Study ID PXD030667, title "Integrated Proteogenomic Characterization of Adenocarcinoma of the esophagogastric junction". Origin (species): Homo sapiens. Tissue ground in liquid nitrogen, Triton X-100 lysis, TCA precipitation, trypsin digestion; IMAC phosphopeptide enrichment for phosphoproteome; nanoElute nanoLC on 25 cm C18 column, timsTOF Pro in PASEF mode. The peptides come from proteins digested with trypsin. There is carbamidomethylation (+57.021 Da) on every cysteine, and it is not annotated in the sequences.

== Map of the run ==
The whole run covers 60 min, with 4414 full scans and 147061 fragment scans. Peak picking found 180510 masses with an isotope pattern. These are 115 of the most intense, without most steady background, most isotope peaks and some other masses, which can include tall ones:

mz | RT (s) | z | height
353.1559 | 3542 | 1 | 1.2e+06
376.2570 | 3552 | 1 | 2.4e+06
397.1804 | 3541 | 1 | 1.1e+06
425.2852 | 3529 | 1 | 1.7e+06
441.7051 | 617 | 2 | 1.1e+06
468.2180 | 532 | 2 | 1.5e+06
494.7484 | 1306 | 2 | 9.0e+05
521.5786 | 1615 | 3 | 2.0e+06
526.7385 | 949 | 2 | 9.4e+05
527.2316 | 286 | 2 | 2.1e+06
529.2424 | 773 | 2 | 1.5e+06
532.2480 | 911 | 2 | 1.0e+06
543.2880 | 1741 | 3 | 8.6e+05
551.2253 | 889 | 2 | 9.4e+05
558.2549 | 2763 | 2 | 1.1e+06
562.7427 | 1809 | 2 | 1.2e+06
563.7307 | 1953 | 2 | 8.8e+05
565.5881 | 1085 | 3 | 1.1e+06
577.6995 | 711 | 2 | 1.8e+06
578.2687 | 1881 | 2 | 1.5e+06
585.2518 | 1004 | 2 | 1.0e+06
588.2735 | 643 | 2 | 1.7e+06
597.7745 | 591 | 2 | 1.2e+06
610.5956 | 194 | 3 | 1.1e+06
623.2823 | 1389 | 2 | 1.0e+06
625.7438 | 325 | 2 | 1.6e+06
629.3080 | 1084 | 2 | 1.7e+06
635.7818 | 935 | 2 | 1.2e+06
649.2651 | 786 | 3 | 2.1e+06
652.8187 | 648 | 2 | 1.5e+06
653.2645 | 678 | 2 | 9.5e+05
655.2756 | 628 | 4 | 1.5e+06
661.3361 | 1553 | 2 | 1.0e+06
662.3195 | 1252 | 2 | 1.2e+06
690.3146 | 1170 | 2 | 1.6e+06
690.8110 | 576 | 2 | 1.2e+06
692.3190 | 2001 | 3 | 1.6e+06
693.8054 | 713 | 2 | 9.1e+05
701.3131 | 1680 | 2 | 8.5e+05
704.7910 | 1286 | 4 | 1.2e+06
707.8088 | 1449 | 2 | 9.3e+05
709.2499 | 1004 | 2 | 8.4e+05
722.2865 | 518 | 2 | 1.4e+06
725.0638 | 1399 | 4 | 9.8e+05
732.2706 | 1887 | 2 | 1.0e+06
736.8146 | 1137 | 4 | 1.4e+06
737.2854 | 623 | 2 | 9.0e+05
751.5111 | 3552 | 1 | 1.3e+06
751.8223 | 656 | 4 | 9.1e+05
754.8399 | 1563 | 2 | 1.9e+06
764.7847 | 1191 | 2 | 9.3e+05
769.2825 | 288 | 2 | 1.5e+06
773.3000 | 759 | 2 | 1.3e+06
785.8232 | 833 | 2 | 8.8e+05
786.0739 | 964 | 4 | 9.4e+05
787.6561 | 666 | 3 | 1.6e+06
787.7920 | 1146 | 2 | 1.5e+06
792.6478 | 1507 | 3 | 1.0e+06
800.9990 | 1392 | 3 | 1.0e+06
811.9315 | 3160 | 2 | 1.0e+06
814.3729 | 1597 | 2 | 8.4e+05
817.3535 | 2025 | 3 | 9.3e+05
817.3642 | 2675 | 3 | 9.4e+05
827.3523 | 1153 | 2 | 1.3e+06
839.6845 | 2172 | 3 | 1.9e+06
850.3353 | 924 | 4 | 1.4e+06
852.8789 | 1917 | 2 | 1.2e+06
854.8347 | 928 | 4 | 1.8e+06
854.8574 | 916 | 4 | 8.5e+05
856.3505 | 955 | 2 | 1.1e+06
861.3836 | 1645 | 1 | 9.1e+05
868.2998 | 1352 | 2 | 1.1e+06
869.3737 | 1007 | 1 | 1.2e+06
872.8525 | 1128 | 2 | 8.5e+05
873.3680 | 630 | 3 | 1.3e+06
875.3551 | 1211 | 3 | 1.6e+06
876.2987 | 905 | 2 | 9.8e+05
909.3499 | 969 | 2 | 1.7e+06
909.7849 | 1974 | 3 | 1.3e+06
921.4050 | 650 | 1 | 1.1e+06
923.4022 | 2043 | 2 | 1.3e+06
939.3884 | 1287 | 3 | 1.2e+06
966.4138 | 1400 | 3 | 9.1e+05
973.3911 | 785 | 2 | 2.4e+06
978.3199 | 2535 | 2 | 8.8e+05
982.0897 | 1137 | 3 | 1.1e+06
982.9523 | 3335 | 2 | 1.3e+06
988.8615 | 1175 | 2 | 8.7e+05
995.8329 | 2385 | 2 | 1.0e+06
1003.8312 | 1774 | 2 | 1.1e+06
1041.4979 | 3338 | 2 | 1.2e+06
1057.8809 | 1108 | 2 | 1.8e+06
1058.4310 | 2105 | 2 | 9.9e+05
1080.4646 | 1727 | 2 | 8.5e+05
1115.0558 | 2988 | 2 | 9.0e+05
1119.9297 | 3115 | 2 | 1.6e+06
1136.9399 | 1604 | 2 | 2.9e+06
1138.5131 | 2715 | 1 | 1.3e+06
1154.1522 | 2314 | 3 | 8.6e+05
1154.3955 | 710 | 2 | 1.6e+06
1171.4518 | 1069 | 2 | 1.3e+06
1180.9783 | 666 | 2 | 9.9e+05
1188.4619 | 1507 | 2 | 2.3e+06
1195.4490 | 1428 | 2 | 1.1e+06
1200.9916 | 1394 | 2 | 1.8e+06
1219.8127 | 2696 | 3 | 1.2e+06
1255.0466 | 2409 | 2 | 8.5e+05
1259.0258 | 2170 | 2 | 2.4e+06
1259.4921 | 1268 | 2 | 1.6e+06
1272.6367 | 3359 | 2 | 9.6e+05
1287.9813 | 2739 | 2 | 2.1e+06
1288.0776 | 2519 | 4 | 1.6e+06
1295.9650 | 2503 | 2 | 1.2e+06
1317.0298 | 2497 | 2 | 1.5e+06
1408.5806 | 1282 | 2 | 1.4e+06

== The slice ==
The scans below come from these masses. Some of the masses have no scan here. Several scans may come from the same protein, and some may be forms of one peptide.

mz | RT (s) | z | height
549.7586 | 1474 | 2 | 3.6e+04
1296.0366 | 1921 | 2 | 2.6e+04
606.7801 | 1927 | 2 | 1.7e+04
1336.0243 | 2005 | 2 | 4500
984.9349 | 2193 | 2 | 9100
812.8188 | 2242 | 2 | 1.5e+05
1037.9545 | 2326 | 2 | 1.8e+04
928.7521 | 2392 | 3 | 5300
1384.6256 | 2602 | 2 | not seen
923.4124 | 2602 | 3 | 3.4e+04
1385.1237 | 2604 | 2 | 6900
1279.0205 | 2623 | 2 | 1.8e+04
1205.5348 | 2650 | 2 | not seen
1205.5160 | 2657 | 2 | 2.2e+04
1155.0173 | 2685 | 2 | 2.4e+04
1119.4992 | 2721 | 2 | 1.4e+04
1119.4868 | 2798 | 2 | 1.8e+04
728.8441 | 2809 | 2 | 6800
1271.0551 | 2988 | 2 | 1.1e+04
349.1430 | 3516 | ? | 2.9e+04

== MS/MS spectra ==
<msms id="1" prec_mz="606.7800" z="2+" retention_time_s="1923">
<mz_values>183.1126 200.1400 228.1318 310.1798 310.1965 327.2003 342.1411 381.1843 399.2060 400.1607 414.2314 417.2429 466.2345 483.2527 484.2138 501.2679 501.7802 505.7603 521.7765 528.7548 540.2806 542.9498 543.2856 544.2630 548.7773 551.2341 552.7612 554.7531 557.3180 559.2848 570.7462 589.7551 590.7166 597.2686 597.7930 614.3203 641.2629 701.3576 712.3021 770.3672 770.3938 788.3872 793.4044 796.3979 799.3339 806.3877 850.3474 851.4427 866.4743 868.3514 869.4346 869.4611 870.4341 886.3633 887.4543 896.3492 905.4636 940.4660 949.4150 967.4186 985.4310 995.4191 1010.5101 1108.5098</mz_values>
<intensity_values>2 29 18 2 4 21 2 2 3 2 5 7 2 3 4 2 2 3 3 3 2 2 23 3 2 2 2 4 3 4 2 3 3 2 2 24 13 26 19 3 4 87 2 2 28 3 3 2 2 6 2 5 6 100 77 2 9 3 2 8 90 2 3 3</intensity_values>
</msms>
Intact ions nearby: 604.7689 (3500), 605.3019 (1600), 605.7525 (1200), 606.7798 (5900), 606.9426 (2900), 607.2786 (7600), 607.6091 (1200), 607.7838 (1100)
Top hit: NIVSSAGS(+79.97)LER, probability 0.99
Marked peaks: y3+ at 417.24 | y5+ at 641.26 | y6+ at 712.30 | y7+ at 799.33 | y8+ at 886.36 | y9+ at 985.43 | b2+ at 228.13 | b3+ at 327.20 | b4+ at 414.23 | b5+ at 501.27 | y5-H3PO4+ at 543.29 | y6-H3PO4+ at 614.32 | y7-H3PO4+ at 701.36 | y8-H3PO4+ at 788.39 | y8-H2O+ at 868.35 | y9-H3PO4+ at 887.45 | y9-H2O+ at 967.42 | y9-H2O++ at 484.21 | b3-NH3+ at 310.18 | b5-H2O+ at 483.25 | b10-H3PO4+ at 940.47 | a2+ at 200.14

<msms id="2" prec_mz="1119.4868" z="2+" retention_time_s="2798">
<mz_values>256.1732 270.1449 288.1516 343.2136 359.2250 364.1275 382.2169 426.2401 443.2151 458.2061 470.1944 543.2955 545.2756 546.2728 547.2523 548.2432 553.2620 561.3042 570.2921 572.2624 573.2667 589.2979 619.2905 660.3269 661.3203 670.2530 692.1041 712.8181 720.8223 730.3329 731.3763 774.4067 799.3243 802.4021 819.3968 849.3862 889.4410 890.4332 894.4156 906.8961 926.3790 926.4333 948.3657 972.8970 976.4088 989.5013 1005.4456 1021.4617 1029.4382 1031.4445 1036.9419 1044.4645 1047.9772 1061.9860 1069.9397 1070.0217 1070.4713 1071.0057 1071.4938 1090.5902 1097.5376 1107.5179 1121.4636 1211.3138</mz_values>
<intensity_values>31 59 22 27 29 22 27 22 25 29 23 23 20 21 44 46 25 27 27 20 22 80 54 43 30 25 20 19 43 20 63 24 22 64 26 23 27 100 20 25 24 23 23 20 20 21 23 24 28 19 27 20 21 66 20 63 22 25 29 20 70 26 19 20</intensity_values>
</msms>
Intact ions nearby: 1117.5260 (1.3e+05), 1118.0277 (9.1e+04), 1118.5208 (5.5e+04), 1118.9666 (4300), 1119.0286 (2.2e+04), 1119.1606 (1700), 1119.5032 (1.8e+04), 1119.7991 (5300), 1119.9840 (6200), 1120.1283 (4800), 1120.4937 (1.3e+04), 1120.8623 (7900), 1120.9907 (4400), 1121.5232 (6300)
Top hit: LPNTYPNSSS(+79.97)PGPGGLGGSVHY, probability 0.20; alternatively LPNTYPNS(+79.97)SSPGPGGLGGSVHY, probability 0.05
Marked peaks (best match): y6+ at 619.29 | y12+ at 1097.54 | y18++ at 906.90 | b4+ at 426.24 | b5+ at 589.30 | y20-H2O++ at 1005.45

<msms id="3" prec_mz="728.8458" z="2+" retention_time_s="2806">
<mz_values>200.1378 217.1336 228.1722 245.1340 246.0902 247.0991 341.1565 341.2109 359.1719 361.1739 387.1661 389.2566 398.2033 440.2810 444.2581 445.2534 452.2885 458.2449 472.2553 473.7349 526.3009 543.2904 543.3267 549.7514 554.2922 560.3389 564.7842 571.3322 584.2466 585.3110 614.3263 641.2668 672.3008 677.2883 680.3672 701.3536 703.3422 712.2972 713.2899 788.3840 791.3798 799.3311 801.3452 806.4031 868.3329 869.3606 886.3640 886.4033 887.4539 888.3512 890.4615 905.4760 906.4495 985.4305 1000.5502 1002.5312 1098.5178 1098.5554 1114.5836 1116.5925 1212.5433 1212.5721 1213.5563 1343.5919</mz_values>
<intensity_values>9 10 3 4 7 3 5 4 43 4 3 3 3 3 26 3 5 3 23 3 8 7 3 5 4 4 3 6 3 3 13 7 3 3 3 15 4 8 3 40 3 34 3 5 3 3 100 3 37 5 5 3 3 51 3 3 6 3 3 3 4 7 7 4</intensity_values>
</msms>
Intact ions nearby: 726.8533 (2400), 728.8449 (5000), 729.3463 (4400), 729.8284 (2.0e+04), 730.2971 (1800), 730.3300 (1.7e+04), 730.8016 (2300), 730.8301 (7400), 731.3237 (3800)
Relative to scan 1, this peptide measures about 244.13 Da heavier. Shared peaks include that scan's y5+, y6+, y7+, y8+ and y9+. Moved by the same mass: that scan's b2+ to 472.26 (b4+ here), b3+ to 571.33 (b5+ here).
Top hit: LMNIVSSAGS(+79.97)LER, probability 0.99
Marked peaks: y4+ at 584.25 | y5+ at 641.27 | y6+ at 712.30 | y7+ at 799.33 | y8+ at 886.36 | y9+ at 985.43 | y10+ at 1098.52 | y11+ at 1212.57 | y12+ at 1343.59 | y12++ at 672.30 | b2+ at 245.13 | b3+ at 359.17 | b4+ at 472.26 | b5+ at 571.33 | y5-H3PO4+ at 543.29 | y6-H3PO4+ at 614.33 | y7-H3PO4+ at 701.35 | y8-H3PO4+ at 788.38 | y9-H3PO4+ at 887.45 | y10-H3PO4+ at 1000.55 | y11-H3PO4+ at 1114.58 | b5-NH3+ at 554.29 | a2+ at 217.13 | a5+ at 543.33 | int. MN at 246.09 | int. MNIV at 458.24

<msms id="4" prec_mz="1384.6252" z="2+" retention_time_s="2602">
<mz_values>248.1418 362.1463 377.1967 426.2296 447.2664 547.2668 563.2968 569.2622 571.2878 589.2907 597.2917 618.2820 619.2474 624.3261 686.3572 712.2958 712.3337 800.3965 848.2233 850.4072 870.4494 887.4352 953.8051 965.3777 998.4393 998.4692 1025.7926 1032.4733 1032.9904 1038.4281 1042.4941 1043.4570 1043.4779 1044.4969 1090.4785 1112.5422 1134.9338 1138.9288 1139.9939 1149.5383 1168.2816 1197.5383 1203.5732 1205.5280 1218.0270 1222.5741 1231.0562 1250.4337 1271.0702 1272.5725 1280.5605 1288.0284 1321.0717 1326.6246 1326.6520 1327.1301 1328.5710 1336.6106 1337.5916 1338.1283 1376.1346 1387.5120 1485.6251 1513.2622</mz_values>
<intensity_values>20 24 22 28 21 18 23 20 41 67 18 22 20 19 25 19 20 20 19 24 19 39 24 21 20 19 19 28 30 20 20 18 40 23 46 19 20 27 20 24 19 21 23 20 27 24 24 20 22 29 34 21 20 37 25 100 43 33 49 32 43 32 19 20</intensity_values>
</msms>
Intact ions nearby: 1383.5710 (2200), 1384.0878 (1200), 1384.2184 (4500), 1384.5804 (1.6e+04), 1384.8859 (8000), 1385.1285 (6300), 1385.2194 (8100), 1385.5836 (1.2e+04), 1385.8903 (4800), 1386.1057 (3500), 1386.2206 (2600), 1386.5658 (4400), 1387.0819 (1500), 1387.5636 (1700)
Top hit: LPNTYPNSSS(+79.97)PGPGGLGGSVHYATMAR, probability 0.50; alternatively LPNTYPNSS(+79.97)SPGPGGLGGSVHYATMAR, probability 0.25; alternatively LPNTYPNSSSPGPGGLGGS(+79.97)VHYATMAR, probability 0.10; alternatively LPNTYPNS(+79.97)SSPGPGGLGGSVHYATMAR, probability 0.05
Marked peaks (best match): y3+ at 377.20 | y6+ at 712.33 | y11+ at 1149.54 | y22++ at 1090.48 | b4+ at 426.23 | b5+ at 589.29 | b6+ at 686.36 | b7+ at 800.40 | b8+ at 887.44 | y25-NH3++ at 1271.07 | b5-H2O+ at 571.29 | b10-H3PO4+ at 1043.48 | b12-H3PO4+ at 1197.54 | prec-NH3++ at 1376.13

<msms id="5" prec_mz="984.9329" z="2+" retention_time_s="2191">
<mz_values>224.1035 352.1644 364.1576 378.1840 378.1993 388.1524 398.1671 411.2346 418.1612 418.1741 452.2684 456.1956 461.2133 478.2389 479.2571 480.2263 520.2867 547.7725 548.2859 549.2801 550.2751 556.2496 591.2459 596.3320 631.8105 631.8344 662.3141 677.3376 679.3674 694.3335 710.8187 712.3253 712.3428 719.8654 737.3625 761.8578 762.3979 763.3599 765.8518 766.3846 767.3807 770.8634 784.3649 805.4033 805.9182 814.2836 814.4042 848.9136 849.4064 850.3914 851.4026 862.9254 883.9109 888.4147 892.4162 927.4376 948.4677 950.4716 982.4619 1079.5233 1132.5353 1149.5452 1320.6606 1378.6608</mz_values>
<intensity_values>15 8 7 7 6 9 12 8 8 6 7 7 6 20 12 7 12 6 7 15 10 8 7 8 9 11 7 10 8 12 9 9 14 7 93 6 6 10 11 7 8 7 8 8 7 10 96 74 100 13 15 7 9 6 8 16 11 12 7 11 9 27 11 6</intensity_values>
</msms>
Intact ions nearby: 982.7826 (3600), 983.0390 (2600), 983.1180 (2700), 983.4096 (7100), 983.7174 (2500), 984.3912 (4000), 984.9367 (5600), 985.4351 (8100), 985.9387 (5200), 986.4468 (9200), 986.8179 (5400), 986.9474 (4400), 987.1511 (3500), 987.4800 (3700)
Top hit: SSS(+79.97)PGPGGLGGSVHYATMAR, probability 0.90; alternatively S(+79.97)SSPGPGGLGGSVHYATMAR, probability 0.05
Marked peaks (best match): y4+ at 478.24 | y5+ at 549.28 | y6+ at 712.34 | y7+ at 849.41 | y8+ at 948.47 | y11+ at 1149.55 | y12++ at 631.81 | y15++ at 737.36 | y17++ at 814.40 | y4-NH3+ at 461.21 | y6-H2O+ at 694.33 | y11-NH3+ at 1132.54 | y17-H2O++ at 805.40 | y18-H3PO4++ at 848.91 | y19-H3PO4++ at 892.42 | b5-H3PO4+ at 398.17 | int. PGPGGL at 479.26

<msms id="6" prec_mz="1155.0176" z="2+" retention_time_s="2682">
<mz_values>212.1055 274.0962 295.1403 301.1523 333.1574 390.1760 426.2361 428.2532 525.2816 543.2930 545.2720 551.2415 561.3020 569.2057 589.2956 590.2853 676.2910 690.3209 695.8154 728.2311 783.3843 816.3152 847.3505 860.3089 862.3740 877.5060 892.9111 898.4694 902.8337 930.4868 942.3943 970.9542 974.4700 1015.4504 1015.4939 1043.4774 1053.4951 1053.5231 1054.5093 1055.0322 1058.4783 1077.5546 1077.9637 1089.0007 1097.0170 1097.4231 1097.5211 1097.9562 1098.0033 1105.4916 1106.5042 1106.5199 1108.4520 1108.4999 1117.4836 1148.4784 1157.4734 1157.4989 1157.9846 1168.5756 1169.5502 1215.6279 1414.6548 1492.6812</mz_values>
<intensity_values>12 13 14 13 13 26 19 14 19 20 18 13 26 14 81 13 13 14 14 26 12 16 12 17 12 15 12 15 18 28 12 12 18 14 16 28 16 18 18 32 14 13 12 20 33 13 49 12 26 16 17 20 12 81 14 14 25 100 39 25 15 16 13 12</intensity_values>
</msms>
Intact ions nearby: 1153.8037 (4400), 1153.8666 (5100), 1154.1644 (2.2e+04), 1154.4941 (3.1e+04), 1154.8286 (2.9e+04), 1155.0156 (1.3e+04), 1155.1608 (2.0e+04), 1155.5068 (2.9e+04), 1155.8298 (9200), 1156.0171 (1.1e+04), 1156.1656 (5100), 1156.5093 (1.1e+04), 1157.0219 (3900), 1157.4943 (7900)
Top hit: LPNTYPNSSS(+79.97)PGPGGLGGSVHYA, probability 0.45; alternatively LPNTYPNSS(+79.97)SPGPGGLGGSVHYA, probability 0.10; alternatively LPNTYPNS(+79.97)SSPGPGGLGGSVHYA, probability 0.05
Marked peaks (best match): y3+ at 390.18 | y7+ at 690.32 | y13+ at 1168.58 | y19++ at 942.39 | b4+ at 426.24 | b5+ at 589.30 | b9+ at 974.47 | y12-H2O+ at 1053.52 | b10-H3PO4+ at 1043.48 | a5+ at 561.30

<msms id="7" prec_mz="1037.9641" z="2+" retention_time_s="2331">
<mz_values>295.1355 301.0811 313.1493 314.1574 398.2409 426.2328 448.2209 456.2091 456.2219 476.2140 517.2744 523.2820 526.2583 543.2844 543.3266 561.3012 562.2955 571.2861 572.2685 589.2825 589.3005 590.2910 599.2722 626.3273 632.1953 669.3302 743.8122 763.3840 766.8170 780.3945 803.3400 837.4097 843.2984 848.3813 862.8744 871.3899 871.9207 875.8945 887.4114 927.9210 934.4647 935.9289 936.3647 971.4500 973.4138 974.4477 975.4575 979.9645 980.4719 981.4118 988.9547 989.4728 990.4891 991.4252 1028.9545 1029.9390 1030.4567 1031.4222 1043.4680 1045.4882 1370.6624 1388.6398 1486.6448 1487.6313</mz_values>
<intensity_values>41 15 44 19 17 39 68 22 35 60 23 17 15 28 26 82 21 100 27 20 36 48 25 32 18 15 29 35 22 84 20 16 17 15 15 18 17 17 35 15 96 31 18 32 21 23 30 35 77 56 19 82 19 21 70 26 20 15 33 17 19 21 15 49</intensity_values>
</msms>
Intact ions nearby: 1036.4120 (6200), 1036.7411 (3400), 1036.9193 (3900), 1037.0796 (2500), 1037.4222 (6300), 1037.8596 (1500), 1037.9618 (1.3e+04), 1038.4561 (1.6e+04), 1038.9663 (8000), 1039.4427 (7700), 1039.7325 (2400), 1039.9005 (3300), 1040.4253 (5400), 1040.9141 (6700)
Top hit: LPNTYPNSSS(+79.97)PGPGGLGGSVH, probability 0.90; alternatively LPNTYPNSS(+79.97)SPGPGGLGGSVH, probability 0.05
Marked peaks (best match): y5+ at 456.22 | y7+ at 626.33 | y9+ at 780.39 | y10+ at 837.41 | y11+ at 934.46 | y16+ at 1486.64 | y16++ at 743.81 | y20++ at 981.41 | b4+ at 426.23 | b5+ at 589.30 | b8+ at 887.41 | b9+ at 974.45 | y14-H3PO4++ at 589.28 | y16-H3PO4+ at 1388.64 | b5-H2O+ at 571.29 | b5-NH3+ at 572.27 | b6-NH3+ at 669.33 | b10-H3PO4+ at 1043.47 | a5+ at 561.30 | prec-H3PO4++ at 988.95 | prec-H2O++ at 1028.95 | int. PNT-H2O at 295.14 | int. PNT at 313.15

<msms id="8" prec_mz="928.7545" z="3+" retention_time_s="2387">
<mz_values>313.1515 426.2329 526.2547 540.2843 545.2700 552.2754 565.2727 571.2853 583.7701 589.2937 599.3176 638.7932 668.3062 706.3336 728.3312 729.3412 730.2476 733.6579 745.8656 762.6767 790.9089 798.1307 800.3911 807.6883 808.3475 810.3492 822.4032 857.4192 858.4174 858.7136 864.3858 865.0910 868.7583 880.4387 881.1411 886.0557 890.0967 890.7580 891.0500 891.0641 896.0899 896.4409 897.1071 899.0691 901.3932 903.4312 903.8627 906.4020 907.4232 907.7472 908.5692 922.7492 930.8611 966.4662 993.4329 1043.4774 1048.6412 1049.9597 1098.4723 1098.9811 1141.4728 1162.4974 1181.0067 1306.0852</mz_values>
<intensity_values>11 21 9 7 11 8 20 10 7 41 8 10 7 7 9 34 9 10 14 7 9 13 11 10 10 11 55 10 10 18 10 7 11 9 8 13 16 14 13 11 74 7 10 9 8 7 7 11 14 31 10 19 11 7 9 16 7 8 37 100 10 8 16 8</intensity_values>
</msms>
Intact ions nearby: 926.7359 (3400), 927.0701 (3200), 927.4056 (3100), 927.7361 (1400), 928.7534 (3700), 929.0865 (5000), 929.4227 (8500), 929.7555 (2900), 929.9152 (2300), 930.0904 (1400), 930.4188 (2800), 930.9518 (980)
Top hit: LPNTYPNSSS(+79.97)PGPGGLGGSVHYATM(+15.99)AR, probability 0.50; alternatively LPNTYPNSS(+79.97)SPGPGGLGGSVHYATM(+15.99)AR, probability 0.20; alternatively LPNTYPNS(+79.97)SSPGPGGLGGSVHYATM(+15.99)AR, probability 0.15
Marked peaks (best match): y5+ at 565.27 | y6+ at 728.33 | y9++ at 526.25 | y17++ at 822.40 | y21++ at 1049.96 | y22++ at 1098.47 | y26+++ at 891.05 | b4+ at 426.23 | b5+ at 589.29 | b7+ at 800.39 | b10+ at 1141.47 | b5-H2O+ at 571.29 | b10-H3PO4+ at 1043.48 | prec-H3PO4+++ at 896.09 | prec-CH4SO+++ at 907.42 | prec-H2O+++ at 922.75 | int. PNT at 313.15

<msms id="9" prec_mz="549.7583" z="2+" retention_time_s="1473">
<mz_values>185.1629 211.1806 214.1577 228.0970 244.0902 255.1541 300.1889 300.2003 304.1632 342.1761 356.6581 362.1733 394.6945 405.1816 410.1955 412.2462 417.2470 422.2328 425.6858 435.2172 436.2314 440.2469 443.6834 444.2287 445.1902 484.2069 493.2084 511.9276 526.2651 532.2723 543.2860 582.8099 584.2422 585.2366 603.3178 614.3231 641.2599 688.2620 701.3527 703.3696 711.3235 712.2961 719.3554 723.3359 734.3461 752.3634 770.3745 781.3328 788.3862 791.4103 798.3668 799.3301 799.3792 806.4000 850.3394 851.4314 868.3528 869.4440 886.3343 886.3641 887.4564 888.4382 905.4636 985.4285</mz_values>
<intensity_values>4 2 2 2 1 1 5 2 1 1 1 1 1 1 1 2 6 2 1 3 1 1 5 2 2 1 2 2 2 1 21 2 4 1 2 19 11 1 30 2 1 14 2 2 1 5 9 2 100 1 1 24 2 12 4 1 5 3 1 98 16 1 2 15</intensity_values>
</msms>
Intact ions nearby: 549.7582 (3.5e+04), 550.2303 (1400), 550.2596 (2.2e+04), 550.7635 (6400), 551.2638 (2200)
Compared with scan 1, the neutral mass is about 114.04 Da lighter. Recurring here: that scan's y3+, y5+, y6+, y7+, y8+ and y9+. Shifted by that mass: that scan's b4+ to 300.19 (b3+ here).
Top hit: IVSSAGS(+79.97)LER, probability 0.99
Marked peaks: y2+ at 304.16 | y3+ at 417.25 | y4+ at 584.24 | y5+ at 641.26 | y6+ at 712.30 | y6++ at 356.66 | y7+ at 799.33 | y8+ at 886.36 | y8++ at 443.68 | y9+ at 985.43 | b3+ at 300.19 | y5-H3PO4+ at 543.29 | y6-H3PO4+ at 614.32 | y7-H3PO4+ at 701.35 | y7-H2O+ at 781.33 | y8-H3PO4+ at 788.39 | y8-H2O+ at 868.35 | y8-H3PO4++ at 394.69 | y9-H3PO4+ at 887.46 | y9-H3PO4++ at 444.23 | y9-H2O++ at 484.21 | b5-H2O+ at 440.25 | a2+ at 185.16

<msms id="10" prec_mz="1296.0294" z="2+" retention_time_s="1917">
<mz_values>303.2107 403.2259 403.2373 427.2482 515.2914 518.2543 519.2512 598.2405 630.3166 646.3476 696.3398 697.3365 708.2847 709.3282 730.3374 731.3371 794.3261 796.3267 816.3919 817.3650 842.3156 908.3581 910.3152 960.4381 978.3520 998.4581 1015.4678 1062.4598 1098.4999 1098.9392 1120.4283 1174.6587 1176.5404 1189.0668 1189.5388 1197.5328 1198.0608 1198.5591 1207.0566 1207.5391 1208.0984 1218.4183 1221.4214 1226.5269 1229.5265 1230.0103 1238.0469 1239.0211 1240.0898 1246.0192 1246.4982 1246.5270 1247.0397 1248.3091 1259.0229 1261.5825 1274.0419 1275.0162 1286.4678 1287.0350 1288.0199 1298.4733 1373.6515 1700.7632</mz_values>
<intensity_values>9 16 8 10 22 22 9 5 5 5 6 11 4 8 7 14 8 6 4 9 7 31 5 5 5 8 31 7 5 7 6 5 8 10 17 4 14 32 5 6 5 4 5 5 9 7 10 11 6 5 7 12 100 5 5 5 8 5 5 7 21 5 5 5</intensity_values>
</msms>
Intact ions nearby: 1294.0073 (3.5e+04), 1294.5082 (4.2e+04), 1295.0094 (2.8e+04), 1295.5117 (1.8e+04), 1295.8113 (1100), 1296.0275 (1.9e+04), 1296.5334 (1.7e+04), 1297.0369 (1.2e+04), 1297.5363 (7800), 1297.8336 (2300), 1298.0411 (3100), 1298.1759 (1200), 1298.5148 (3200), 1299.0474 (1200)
Top hit: S(+79.97)RSLSNS(+79.97)NPDISGTPTSPDDEVR, probability 0.25; alternatively SRS(+79.97)LSNS(+79.97)NPDISGTPTSPDDEVR, probability 0.15; alternatively S(+79.97)RS(+79.97)LSNSNPDISGTPTSPDDEVR, probability 0.15; alternatively SRSLS(+79.97)NS(+79.97)NPDISGTPTSPDDEVR, probability 0.15
Marked peaks (best match): y3+ at 403.23 | y4+ at 518.25 | y6+ at 730.34 | y7+ at 817.37 | y9+ at 1015.47 | y13+ at 1373.65 | b10+ at 1218.42 | y10-H2O+ at 1098.50 | b7-H3PO4+ at 794.33 | b8-H3PO4+ at 908.36 | b10-H3PO4+ at 1120.43 | prec-H3PO4++ at 1247.04 | prec-H2O++ at 1287.04

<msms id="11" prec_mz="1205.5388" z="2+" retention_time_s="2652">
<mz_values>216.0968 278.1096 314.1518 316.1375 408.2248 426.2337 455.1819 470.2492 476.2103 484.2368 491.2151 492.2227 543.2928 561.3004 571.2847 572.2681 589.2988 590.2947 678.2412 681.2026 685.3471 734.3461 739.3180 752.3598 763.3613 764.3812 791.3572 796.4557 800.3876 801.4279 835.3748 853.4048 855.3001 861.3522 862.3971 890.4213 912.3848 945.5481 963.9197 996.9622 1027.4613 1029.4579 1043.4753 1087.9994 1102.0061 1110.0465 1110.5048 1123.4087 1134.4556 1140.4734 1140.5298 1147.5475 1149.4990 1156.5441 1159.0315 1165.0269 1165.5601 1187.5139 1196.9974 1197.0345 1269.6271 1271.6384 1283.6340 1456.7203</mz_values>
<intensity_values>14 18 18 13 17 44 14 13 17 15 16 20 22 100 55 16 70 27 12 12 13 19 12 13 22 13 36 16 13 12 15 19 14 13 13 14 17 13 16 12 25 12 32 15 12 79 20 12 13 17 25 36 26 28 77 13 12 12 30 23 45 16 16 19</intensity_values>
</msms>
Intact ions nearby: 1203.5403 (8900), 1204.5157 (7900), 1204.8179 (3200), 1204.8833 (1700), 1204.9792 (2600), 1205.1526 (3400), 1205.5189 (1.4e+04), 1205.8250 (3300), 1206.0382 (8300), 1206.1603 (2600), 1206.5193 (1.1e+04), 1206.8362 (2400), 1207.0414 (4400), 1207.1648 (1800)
Against scan 7, the neutral mass is about 335.15 Da heavier. Shared peaks include scan 7's b4+ and b5+. Moved by the same mass: scan 7's y5+ to 791.36 (y8+ here), y11+ to 1269.63 (y14+ here).
Top hit: LPNTYPNSSS(+79.97)PGPGGLGGSVHYAT, probability 0.60; alternatively LPNTYPNSS(+79.97)SPGPGGLGGSVHYAT, probability 0.15; alternatively LPNTYPNS(+79.97)SSPGPGGLGGSVHYAT, probability 0.15
Marked peaks (best match): y4+ at 491.22 | y5+ at 590.29 | y7+ at 734.35 | y8+ at 791.36 | y14+ at 1269.63 | b4+ at 426.23 | b5+ at 589.30 | b7+ at 800.39 | b22++ at 1110.50 | y19-H3PO4++ at 862.40 | y23-NH3++ at 1140.47 | b4-H2O+ at 408.22 | b5-H2O+ at 571.28 | b5-NH3+ at 572.27 | b10-H3PO4+ at 1043.48 | b11-H3PO4+ at 1140.53 | a5+ at 561.30 | prec-H3PO4++ at 1156.54 | prec-NH3++ at 1197.03 | int. PNTY at 476.21

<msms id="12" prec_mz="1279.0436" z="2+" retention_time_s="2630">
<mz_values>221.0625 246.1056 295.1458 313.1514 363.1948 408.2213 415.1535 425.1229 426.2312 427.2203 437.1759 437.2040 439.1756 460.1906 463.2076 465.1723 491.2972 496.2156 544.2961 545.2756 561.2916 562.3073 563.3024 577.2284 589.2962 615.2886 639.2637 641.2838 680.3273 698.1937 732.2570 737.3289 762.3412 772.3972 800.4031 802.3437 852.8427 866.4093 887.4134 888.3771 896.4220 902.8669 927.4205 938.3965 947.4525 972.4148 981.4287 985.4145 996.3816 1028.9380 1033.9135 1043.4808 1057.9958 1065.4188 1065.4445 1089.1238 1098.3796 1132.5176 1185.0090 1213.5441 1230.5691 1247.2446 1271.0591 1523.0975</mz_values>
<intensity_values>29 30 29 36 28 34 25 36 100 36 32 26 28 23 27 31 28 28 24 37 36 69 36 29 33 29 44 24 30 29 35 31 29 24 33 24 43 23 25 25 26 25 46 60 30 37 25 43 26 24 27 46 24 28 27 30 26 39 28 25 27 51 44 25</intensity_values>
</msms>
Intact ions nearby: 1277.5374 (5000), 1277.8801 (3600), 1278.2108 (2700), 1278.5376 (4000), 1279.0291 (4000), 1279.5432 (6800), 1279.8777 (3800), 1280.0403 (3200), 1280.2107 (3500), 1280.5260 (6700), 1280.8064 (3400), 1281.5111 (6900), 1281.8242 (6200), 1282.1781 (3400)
Top hit: LPNTYPNSSS(+79.97)PGPGGLGGSVHYATM(+15.99), probability 0.30; alternatively LPNTYPNSS(+79.97)SPGPGGLGGSVHYATM(+15.99), probability 0.20; alternatively LPNTYPNSS(+79.97)SPGPGGLGGSVH(+15.99)YATM, probability 0.15
Marked peaks (best match): y6+ at 737.33 | y9+ at 938.40 | b4+ at 426.23 | b5+ at 589.30 | b7+ at 800.40 | b8+ at 887.41 | b21++ at 1028.94 | y4-CH4SO+ at 437.20 | b4-H2O+ at 408.22 | b10-H3PO4+ at 1043.48 | a7+ at 772.40

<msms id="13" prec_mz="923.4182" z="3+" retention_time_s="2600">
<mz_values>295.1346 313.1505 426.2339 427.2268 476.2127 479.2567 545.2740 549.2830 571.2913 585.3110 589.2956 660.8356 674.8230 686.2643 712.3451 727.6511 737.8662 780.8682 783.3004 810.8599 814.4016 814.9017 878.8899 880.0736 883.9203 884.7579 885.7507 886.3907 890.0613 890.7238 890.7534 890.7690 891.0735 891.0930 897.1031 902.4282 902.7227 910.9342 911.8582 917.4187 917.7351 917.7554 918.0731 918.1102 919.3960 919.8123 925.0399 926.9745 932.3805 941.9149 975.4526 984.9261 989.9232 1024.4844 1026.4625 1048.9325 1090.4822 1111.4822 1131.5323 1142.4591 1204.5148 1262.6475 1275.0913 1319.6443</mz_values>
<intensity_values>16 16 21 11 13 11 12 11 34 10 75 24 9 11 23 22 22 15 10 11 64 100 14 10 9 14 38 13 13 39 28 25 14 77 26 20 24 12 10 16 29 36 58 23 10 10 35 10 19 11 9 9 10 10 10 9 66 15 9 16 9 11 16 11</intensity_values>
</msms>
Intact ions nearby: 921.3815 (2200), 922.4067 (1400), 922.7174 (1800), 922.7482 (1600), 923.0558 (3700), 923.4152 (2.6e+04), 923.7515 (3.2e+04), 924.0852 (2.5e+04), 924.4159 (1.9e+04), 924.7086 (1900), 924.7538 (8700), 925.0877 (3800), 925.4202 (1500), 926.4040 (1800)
Relative to scan 7, this peptide measures about 693.32 Da heavier. Shared peaks include scan 7's b4+ and b5+. Shifted by that mass, divided by the ion's charge: that scan's y7+ to 1319.64 (y13+ here), y16++ to 1090.48 (y22++ here).
Top hit: LPNTYPNSSS(+79.97)PGPGGLGGSVHYATMAR, probability 0.55; alternatively LPNTYPNSS(+79.97)SPGPGGLGGSVHYATMAR, probability 0.20; alternatively LPNTYPNS(+79.97)SSPGPGGLGGSVHYATMAR, probability 0.15
Marked peaks (best match): y5+ at 549.28 | y6+ at 712.35 | y12+ at 1262.65 | y13+ at 1319.64 | y17++ at 814.40 | y20++ at 984.93 | y22++ at 1090.48 | b4+ at 426.23 | b5+ at 589.30 | y11-H2O+ at 1131.53 | b5-H2O+ at 571.29 | prec-H3PO4+++ at 890.77 | prec-H2O+++ at 917.42 | prec-NH3+++ at 917.76 | int. PNT at 313.15 | int. PNTY at 476.21 | int. PGPGGL at 479.26 | y17++ M+1 at 814.90

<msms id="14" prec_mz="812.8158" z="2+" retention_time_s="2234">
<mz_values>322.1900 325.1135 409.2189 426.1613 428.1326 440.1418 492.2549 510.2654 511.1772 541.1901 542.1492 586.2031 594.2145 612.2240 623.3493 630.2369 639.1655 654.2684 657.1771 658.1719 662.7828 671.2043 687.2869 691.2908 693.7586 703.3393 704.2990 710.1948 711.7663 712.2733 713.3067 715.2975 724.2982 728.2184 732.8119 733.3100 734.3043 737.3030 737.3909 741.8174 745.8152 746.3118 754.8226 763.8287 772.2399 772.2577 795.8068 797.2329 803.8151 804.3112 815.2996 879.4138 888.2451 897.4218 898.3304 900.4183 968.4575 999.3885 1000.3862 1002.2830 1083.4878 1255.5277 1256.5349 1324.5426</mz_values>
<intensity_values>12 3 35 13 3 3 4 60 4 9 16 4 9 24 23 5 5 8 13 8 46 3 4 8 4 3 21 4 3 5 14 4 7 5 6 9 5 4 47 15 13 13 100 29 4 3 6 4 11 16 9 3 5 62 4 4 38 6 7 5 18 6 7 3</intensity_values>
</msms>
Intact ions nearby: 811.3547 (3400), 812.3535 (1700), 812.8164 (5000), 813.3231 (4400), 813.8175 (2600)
Top hit: TTS(+79.97)GDDACNLTSFR, probability 0.98
Marked peaks: y2+ at 322.19 | y3+ at 409.22 | y4+ at 510.27 | y5+ at 623.35 | y6+ at 737.39 | y7+ at 897.42 | y8+ at 968.46 | y9+ at 1083.49 | y11+ at 1255.53 | y12++ at 711.77 | b5+ at 542.15 | b6+ at 657.18 | b7+ at 728.22 | b8+ at 888.25 | b9+ at 1002.28 | y4-H2O+ at 492.25 | y7-H2O+ at 879.41 | y12-H3PO4+ at 1324.54 | y12-H3PO4++ at 662.78 | y13-H3PO4++ at 713.31 | b6-H2O+ at 639.17 | b7-H3PO4+ at 630.24 | b7-H2O+ at 710.19 | prec-H3PO4++ at 763.83 | prec-H2O++ at 803.82 | prec-NH3++ at 804.31 | y12++ M+1 at 712.27 | y11+ M+1 at 1256.53

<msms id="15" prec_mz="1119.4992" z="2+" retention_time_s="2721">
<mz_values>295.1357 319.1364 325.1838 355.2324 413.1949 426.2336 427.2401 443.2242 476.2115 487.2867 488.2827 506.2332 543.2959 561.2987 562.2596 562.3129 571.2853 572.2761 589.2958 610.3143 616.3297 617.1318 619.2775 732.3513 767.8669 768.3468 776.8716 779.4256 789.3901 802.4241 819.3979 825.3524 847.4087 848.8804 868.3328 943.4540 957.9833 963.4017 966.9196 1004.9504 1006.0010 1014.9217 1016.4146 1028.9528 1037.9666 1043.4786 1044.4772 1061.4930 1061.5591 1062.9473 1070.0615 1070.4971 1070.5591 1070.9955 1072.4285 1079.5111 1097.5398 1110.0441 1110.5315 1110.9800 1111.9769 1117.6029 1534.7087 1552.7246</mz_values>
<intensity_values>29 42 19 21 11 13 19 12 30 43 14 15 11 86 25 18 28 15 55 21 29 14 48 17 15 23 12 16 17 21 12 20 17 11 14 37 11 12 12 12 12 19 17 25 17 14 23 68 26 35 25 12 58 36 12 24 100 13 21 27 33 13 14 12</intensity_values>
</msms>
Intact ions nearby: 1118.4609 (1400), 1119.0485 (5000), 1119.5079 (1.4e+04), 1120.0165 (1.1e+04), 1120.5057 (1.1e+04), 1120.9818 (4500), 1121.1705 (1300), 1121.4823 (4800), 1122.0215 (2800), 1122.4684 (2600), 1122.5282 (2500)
Compared with scan 7, the neutral mass is about 163.07 Da heavier. Recurring here: scan 7's b4+ and b5+. Moved by the same mass, divided by the ion's charge: scan 7's y5+ to 619.28 (y6+ here), y7+ to 789.39 (y8+ here), y9+ to 943.45 (y10+ here), y11+ to 1097.54 (y12+ here), y16++ to 825.35 (y17++ here).
Top hit: LPNTYPNSSS(+79.97)PGPGGLGGSVHY, probability 0.65; alternatively LPNTYPNSS(+79.97)SPGPGGLGGSVHY, probability 0.20; alternatively LPNTYPNS(+79.97)SSPGPGGLGGSVHY, probability 0.15
Marked peaks (best match): y2+ at 319.14 | y5+ at 562.26 | y6+ at 619.28 | y7+ at 732.35 | y8+ at 789.39 | y10+ at 943.45 | y12+ at 1097.54 | y17++ at 825.35 | y21++ at 1062.95 | b3+ at 325.18 | b4+ at 426.23 | b5+ at 589.30 | b21++ at 1028.95 | y12-H2O+ at 1079.51 | b5-H2O+ at 571.29 | b5-NH3+ at 572.28 | b10-H3PO4+ at 1043.48 | a5+ at 561.30 | prec-H3PO4++ at 1070.50 | prec-NH3++ at 1110.98 | int. PNTY at 476.21

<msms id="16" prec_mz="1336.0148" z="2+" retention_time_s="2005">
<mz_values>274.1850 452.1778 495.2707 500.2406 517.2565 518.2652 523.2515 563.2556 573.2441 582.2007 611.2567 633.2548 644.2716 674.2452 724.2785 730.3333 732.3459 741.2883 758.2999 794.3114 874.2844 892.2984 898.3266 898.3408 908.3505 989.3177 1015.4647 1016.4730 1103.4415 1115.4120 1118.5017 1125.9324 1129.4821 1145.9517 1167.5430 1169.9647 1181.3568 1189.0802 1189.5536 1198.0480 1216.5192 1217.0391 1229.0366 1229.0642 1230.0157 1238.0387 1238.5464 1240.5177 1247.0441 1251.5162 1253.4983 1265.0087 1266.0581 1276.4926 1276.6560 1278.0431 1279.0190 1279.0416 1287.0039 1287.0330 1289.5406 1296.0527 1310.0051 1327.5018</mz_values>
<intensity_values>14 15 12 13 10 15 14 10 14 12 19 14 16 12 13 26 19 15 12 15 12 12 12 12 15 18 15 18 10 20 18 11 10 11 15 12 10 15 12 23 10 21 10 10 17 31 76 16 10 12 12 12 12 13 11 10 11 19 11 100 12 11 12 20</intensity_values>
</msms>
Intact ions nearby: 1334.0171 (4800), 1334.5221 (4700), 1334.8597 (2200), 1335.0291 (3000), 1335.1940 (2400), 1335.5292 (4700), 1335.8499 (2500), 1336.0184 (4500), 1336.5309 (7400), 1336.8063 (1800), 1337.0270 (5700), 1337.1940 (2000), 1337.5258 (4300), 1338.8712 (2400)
Top hit: S(+79.97)RSLSNS(+79.97)NPDISGT(+79.97)PTSPDDEVR, probability 0.10; alternatively S(+79.97)RS(+79.97)LSNSNPDISGT(+79.97)PTSPDDEVR, probability 0.10; alternatively S(+79.97)RSLS(+79.97)NSNPDISGT(+79.97)PTSPDDEVR, probability 0.10; alternatively SRS(+79.97)LSNS(+79.97)NPDISGT(+79.97)PTSPDDEVR, probability 0.05
Marked peaks (best match): y2+ at 274.19 | y4+ at 518.27 | y6+ at 730.33 | y9+ at 1015.46 | y11+ at 1253.50 | b5+ at 611.26 | b7+ at 892.30 | y4-H2O+ at 500.24 | b7-H3PO4+ at 794.31 | b7-H2O+ at 874.28 | b8-H3PO4+ at 908.35 | b8-NH3+ at 989.32 | prec-H3PO4++ at 1287.03 | prec-NH3++ at 1327.50 | y9+ M+1 at 1016.47

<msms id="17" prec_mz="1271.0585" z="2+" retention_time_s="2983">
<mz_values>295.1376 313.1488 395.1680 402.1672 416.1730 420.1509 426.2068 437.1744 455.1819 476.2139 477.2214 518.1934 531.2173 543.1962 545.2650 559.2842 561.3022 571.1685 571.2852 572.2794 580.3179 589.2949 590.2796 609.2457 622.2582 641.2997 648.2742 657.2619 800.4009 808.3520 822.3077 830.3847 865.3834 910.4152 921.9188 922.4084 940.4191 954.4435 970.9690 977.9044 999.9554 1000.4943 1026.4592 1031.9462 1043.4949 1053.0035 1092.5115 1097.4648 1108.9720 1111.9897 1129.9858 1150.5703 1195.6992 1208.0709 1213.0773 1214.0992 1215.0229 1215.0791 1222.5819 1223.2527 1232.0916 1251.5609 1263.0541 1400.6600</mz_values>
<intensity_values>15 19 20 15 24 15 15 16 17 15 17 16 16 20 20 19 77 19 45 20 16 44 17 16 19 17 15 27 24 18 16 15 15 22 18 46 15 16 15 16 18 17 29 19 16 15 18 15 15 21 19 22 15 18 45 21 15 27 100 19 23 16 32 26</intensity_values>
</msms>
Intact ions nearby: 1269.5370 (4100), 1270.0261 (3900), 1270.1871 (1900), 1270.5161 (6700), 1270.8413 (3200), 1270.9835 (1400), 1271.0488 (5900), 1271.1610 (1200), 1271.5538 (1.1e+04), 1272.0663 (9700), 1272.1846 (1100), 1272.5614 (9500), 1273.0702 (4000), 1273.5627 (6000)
Against scan 7, this peptide measures about 466.19 Da heavier. The peaks in common include scan 7's b5+. Moved by the same mass: scan 7's y5+ to 922.41 (y9+ here), y7+ to 1092.51 (y11+ here), y11+ to 1400.66 (y15+ here).
Top hit: LPNTYPNSSS(+79.97)PGPGGLGGSVHYATM, probability 0.60; alternatively LPNTYPNSS(+79.97)SPGPGGLGGSVHYATM, probability 0.15; alternatively LPNTYPNS(+79.97)SSPGPGGLGGSVHYATM, probability 0.10
Marked peaks (best match): y5+ at 622.26 | y7+ at 808.35 | y8+ at 865.38 | y9+ at 922.41 | y11+ at 1092.51 | y15+ at 1400.66 | y22++ at 1108.97 | b5+ at 589.29 | b7+ at 800.40 | b5-H2O+ at 571.29 | b5-NH3+ at 572.28 | b10-H3PO4+ at 1043.49 | a5+ at 561.30 | int. PNT-H2O at 295.14 | int. PNT at 313.15 | int. PNTY at 476.21

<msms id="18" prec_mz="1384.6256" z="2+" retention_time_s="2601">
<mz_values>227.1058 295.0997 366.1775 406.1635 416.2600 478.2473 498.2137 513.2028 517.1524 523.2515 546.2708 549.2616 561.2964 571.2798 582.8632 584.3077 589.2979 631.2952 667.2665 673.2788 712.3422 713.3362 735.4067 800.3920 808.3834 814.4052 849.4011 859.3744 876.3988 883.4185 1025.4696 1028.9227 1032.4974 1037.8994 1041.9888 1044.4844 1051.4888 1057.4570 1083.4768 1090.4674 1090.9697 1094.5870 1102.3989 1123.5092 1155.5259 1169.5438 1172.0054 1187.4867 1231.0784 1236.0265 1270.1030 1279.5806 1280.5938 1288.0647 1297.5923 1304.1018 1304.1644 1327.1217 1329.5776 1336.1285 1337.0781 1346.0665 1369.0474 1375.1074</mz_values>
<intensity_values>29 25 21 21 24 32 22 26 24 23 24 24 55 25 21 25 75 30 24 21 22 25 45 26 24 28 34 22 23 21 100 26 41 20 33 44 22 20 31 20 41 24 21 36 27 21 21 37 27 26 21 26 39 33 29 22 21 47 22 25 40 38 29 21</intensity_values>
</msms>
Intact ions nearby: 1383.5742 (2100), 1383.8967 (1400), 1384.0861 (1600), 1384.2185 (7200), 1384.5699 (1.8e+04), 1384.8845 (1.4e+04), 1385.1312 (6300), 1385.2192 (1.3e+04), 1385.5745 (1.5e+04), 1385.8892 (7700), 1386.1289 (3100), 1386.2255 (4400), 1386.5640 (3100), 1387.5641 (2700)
Top hit: LPNTYPNSSSPGPGGLGGS(+79.97)VHYATMAR, probability 0.35; alternatively LPNTYPNSSS(+79.97)PGPGGLGGSVHYATMAR, probability 0.25; alternatively LPNTYPNSS(+79.97)SPGPGGLGGSVHYATMAR, probability 0.20; alternatively LPNTYPNS(+79.97)SSPGPGGLGGSVHYATMAR, probability 0.05
Marked peaks (best match): y4+ at 478.25 | y6+ at 712.34 | y7+ at 849.40 | y22++ at 1090.47 | y23++ at 1172.01 | y25++ at 1279.58 | b5+ at 589.30 | b7+ at 800.39 | b26++ at 1297.59 | b5-H2O+ at 571.28 | y22++ M+1 at 1090.97

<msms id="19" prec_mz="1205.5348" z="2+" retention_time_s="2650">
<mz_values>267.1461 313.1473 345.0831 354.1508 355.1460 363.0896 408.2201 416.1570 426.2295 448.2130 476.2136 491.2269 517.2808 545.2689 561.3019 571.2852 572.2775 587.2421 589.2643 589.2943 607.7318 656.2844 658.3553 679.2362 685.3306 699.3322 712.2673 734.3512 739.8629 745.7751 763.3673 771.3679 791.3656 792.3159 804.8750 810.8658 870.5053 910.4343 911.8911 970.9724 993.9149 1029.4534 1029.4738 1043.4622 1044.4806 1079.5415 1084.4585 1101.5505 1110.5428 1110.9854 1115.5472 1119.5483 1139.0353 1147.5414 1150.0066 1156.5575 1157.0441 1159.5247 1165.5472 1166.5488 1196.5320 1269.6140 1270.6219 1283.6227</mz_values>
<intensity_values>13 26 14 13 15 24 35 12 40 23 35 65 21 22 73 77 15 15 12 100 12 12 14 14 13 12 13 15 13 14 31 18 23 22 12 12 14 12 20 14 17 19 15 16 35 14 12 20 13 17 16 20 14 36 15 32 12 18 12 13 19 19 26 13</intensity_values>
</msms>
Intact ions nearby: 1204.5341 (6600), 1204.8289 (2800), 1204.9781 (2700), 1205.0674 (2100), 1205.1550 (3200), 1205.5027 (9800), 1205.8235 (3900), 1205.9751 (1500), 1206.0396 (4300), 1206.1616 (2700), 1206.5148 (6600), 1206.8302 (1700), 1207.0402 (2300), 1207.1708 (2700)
Compared with scan 7, the neutral mass is about 335.14 Da heavier. The peaks in common include scan 7's b4+ and b5+. Shifted by that mass: that scan's y5+ to 791.37 (y8+ here), y9+ to 1115.55 (y12+ here), y11+ to 1269.61 (y14+ here).
Top hit: LPNTYPNSSS(+79.97)PGPGGLGGSVHYAT, probability 0.65; alternatively LPNTYPNSS(+79.97)SPGPGGLGGSVHYAT, probability 0.15; alternatively LPNTYPNS(+79.97)SSPGPGGLGGSVHYAT, probability 0.10
Marked peaks (best match): y4+ at 491.23 | y7+ at 734.35 | y8+ at 791.37 | y12+ at 1115.55 | y14+ at 1269.61 | y21++ at 1043.46 | b4+ at 426.23 | b5+ at 589.29 | b4-H2O+ at 408.22 | b5-H2O+ at 571.29 | b5-NH3+ at 572.28 | a5+ at 561.30 | prec-H3PO4++ at 1156.56 | prec-H2O++ at 1196.53 | int. PNT at 313.15 | int. PNTY at 476.21 | y14+ M+1 at 1270.62

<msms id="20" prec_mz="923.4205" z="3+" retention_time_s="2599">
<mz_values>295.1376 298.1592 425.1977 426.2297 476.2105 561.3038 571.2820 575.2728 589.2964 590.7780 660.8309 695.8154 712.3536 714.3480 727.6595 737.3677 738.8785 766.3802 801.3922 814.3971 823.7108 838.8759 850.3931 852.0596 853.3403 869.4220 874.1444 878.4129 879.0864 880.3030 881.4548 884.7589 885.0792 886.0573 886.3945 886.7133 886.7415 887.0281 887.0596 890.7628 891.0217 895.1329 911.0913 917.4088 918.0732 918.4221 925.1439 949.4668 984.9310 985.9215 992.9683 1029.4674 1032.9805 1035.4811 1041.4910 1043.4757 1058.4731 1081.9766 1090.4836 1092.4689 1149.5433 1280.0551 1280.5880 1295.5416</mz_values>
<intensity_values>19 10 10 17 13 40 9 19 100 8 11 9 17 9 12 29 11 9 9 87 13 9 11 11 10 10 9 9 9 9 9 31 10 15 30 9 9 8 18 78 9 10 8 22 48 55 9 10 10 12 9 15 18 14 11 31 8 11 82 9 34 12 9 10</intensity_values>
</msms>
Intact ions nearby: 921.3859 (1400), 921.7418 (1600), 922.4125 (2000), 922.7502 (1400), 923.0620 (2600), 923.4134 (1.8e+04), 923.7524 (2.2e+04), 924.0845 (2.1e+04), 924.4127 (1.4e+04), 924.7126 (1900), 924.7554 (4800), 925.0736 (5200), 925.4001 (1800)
Relative to scan 7, the neutral mass is about 693.33 Da heavier. Recurring here: scan 7's b4+ and b5+. Shifted by that mass, divided by the ion's charge: that scan's y5+ to 1149.54 (y11+ here), y16++ to 1090.48 (y22++ here).
Top hit: LPNTYPNSSS(+79.97)PGPGGLGGSVHYATMAR, probability 0.50; alternatively LPNTYPNS(+79.97)SSPGPGGLGGSVHYATMAR, probability 0.20; alternatively LPNTYPNSS(+79.97)SPGPGGLGGSVHYATMAR, probability 0.15
Marked peaks (best match): y6+ at 712.35 | y7++ at 425.20 | y11+ at 1149.54 | y11++ at 575.27 | y15++ at 737.37 | y17++ at 814.40 | y20++ at 984.93 | y22++ at 1090.48 | b4+ at 426.23 | b5+ at 589.30 | b12+ at 1295.54 | y21-H3PO4++ at 992.97 | y22-H3PO4++ at 1041.49 | y22-NH3++ at 1081.98 | b5-H2O+ at 571.28 | b8-H2O+ at 869.42 | b10-H3PO4+ at 1043.48 | a5+ at 561.30 | prec-H3PO4+++ at 890.76 | prec-H2O+++ at 917.41 | int. PNTY at 476.21

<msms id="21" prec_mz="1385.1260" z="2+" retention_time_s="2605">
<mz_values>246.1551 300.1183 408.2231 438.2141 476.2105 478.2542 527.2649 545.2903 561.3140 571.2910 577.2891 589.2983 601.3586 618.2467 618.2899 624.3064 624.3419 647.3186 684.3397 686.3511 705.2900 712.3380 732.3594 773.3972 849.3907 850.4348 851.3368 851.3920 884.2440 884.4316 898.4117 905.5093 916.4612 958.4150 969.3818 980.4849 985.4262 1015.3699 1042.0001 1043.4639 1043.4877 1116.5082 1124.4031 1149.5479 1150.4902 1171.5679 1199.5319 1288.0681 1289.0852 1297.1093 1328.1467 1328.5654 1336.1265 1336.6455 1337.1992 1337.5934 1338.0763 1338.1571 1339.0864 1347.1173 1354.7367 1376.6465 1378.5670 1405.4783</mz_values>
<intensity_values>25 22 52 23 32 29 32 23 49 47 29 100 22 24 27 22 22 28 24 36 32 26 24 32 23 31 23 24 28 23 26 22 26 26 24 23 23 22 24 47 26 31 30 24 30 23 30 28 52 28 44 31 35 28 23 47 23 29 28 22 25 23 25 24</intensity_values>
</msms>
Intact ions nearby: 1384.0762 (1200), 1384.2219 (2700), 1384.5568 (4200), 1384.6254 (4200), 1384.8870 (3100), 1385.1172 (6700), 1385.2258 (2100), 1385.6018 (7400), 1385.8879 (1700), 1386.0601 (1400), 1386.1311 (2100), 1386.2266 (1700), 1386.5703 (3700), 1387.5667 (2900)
Top hit: LPNTYPNSSS(+79.97)PGPGGLGGSVHYATMAR isolated at M+1, probability 0.40; alternatively LPNTYPNSS(+79.97)SPGPGGLGGSVHYATMAR isolated at M+1, probability 0.20; alternatively LPNTYPNS(+79.97)SSPGPGGLGGSVHYATMAR isolated at M+1, probability 0.05; alternatively LPNTYPNSSSPGPGGLGGS(+79.97)VHYATMAR isolated at M+1, probability 0.05
Marked peaks (best match): y2+ at 246.16 | y6+ at 712.34 | y7+ at 849.39 | y11+ at 1149.55 | y14+ at 1376.65 | b5+ at 589.30 | b6+ at 686.35 | b4-H2O+ at 408.22 | b5-H2O+ at 571.29 | b10-H3PO4+ at 1043.49 | b26-NH3++ at 1289.09 | int. PNTY at 476.21

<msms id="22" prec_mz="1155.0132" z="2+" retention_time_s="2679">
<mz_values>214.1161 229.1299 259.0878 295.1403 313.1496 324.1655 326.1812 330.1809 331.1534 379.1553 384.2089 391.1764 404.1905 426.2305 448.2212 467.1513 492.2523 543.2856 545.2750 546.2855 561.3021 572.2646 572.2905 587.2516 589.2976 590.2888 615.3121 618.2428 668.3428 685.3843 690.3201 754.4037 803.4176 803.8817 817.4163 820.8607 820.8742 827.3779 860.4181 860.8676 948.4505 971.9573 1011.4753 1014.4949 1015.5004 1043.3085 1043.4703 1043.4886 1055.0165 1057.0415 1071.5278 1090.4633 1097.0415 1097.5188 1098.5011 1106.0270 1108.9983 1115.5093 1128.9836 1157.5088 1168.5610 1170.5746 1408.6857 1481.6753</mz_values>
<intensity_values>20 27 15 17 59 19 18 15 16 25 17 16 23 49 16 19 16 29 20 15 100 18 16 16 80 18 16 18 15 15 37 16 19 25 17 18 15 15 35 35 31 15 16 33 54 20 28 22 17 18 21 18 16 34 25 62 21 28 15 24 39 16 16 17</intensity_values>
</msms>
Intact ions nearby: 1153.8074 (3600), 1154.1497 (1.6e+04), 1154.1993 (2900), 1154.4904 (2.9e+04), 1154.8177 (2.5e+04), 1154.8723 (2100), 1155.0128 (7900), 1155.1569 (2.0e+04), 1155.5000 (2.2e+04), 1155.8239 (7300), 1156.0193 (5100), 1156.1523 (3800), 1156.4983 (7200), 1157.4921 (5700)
Relative to scan 7, the neutral mass is about 234.10 Da heavier. The peaks in common include that scan's b4+ and b5+. Moved by the same mass: that scan's y5+ to 690.32 (y7+ here), y7+ to 860.42 (y9+ here), y9+ to 1014.49 (y11+ here), y10+ to 1071.53 (y12+ here), y11+ to 1168.56 (y13+ here).
Top hit: LPNTYPNSSS(+79.97)PGPGGLGGSVHYA, probability 0.50; alternatively LPNTYPNSS(+79.97)SPGPGGLGGSVHYA, probability 0.20; alternatively LPNTYPNS(+79.97)SSPGPGGLGGSVHYA, probability 0.15
Marked peaks (best match): y7+ at 690.32 | y8+ at 803.42 | y9+ at 860.42 | y11+ at 1014.49 | y12+ at 1071.53 | y13+ at 1168.56 | y18++ at 860.87 | b4+ at 426.23 | b5+ at 589.30 | b5-NH3+ at 572.26 | b6-H2O+ at 668.34 | b10-H3PO4+ at 1043.47 | a5+ at 561.30 | prec-H3PO4++ at 1106.03 | int. PNT-H2O at 295.14 | int. PNT at 313.15 | int. SVH at 324.17

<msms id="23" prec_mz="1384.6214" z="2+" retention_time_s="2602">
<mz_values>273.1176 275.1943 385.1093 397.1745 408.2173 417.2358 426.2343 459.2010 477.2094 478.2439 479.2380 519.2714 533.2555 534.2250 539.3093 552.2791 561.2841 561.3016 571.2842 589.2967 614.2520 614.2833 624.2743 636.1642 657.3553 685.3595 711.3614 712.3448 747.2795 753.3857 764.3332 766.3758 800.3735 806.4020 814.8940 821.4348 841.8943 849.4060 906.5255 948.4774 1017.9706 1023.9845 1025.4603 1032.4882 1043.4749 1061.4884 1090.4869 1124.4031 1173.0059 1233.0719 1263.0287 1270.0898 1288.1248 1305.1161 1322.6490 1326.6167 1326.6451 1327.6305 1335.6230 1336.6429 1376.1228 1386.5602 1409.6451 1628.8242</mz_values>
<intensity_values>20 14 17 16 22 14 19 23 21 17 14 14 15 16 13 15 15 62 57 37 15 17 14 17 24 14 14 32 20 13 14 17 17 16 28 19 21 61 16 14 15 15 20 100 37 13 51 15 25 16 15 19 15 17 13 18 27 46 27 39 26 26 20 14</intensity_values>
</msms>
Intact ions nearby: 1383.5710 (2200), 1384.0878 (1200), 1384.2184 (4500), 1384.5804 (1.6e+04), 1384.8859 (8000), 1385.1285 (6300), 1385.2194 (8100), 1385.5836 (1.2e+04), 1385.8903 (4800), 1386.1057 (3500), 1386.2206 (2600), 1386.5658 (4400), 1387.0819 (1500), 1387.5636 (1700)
Against scan 7, this peptide measures about 693.31 Da heavier. Recurring here: scan 7's b4+ and b5+. Shifted by that mass, divided by the ion's charge: that scan's y16++ to 1090.49 (y22++ here).
Top hit: LPNTYPNSSSPGPGGLGGS(+79.97)VHYATMAR, probability 0.85
Marked peaks: y4+ at 478.24 | y6+ at 712.34 | y7+ at 849.41 | y8+ at 948.48 | y22++ at 1090.49 | b4+ at 426.23 | b5+ at 589.30 | b10+ at 1061.49 | b5-H2O+ at 571.28 | b10-H2O+ at 1043.47 | b15-NH3+ at 1409.65 | a5+ at 561.30 | prec-NH3++ at 1376.12

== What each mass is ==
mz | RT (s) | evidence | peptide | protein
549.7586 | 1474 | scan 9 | IVSSAGS(+79.97)LER | DOCK7
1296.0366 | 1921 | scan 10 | S(+79.97)RSLSNS(+79.97)NPDISGTPTSPDDEVR (only a guess) | DOCK7, if the peptide is right
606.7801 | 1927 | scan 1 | NIVSSAGS(+79.97)LER | DOCK7
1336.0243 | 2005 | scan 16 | S(+79.97)RSLSNS(+79.97)NPDISGT(+79.97)PTSPDDEVR (only a guess) | DOCK7, if the peptide is right
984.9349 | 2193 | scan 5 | SSS(+79.97)PGPGGLGGSVHYATMAR (site uncertain) | DOCK7
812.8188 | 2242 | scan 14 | TTS(+79.97)GDDACNLTSFR | DOCK7
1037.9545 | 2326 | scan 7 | LPNTYPNSSS(+79.97)PGPGGLGGSVH (site uncertain) | DOCK7
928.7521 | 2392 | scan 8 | LPNTYPNSSS(+79.97)PGPGGLGGSVHYATM(+15.99)AR (site uncertain) | DOCK7
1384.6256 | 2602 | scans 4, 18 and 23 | LPNTYPNSSSPGPGGLGGS(+79.97)VHYATMAR | DOCK7
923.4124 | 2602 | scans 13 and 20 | LPNTYPNSSS(+79.97)PGPGGLGGSVHYATMAR (site uncertain) | DOCK7
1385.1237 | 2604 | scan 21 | LPNTYPNSSS(+79.97)PGPGGLGGSVHYATMAR isolated at M+1 (only a guess) | DOCK7, if the peptide is right
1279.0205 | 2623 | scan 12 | LPNTYPNSSS(+79.97)PGPGGLGGSVHYATM(+15.99) (only a guess) | DOCK7, if the peptide is right
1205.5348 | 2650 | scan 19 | LPNTYPNSSS(+79.97)PGPGGLGGSVHYAT (site uncertain) | DOCK7
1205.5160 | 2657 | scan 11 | LPNTYPNSSS(+79.97)PGPGGLGGSVHYAT (site uncertain) | DOCK7
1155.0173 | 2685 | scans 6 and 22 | LPNTYPNSSS(+79.97)PGPGGLGGSVHYA (site uncertain) | DOCK7
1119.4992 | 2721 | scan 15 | LPNTYPNSSS(+79.97)PGPGGLGGSVHY (site uncertain) | DOCK7
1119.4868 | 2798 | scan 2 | LPNTYPNSSS(+79.97)PGPGGLGGSVHY (only a guess) | DOCK7, if the peptide is right
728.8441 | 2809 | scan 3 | LMNIVSSAGS(+79.97)LER | DOCK7
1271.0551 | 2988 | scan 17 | LPNTYPNSSS(+79.97)PGPGGLGGSVHYATM (site uncertain) | DOCK7
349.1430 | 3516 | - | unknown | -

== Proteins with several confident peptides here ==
- Scans 1, 3, 4, 5, 7, 8, 9, 11, 13, 14, 15, 17, 18, 19, 20, 22 and 23: 11 peptides of Dedicator of cytokinesis protein 7 (DOCK7, Q96N67). These scans cover residues 405-417, 450-463 and 855-881 of its 2140 residues. Scans 2, 6, 10, 12, 16 and 21 may belong here too.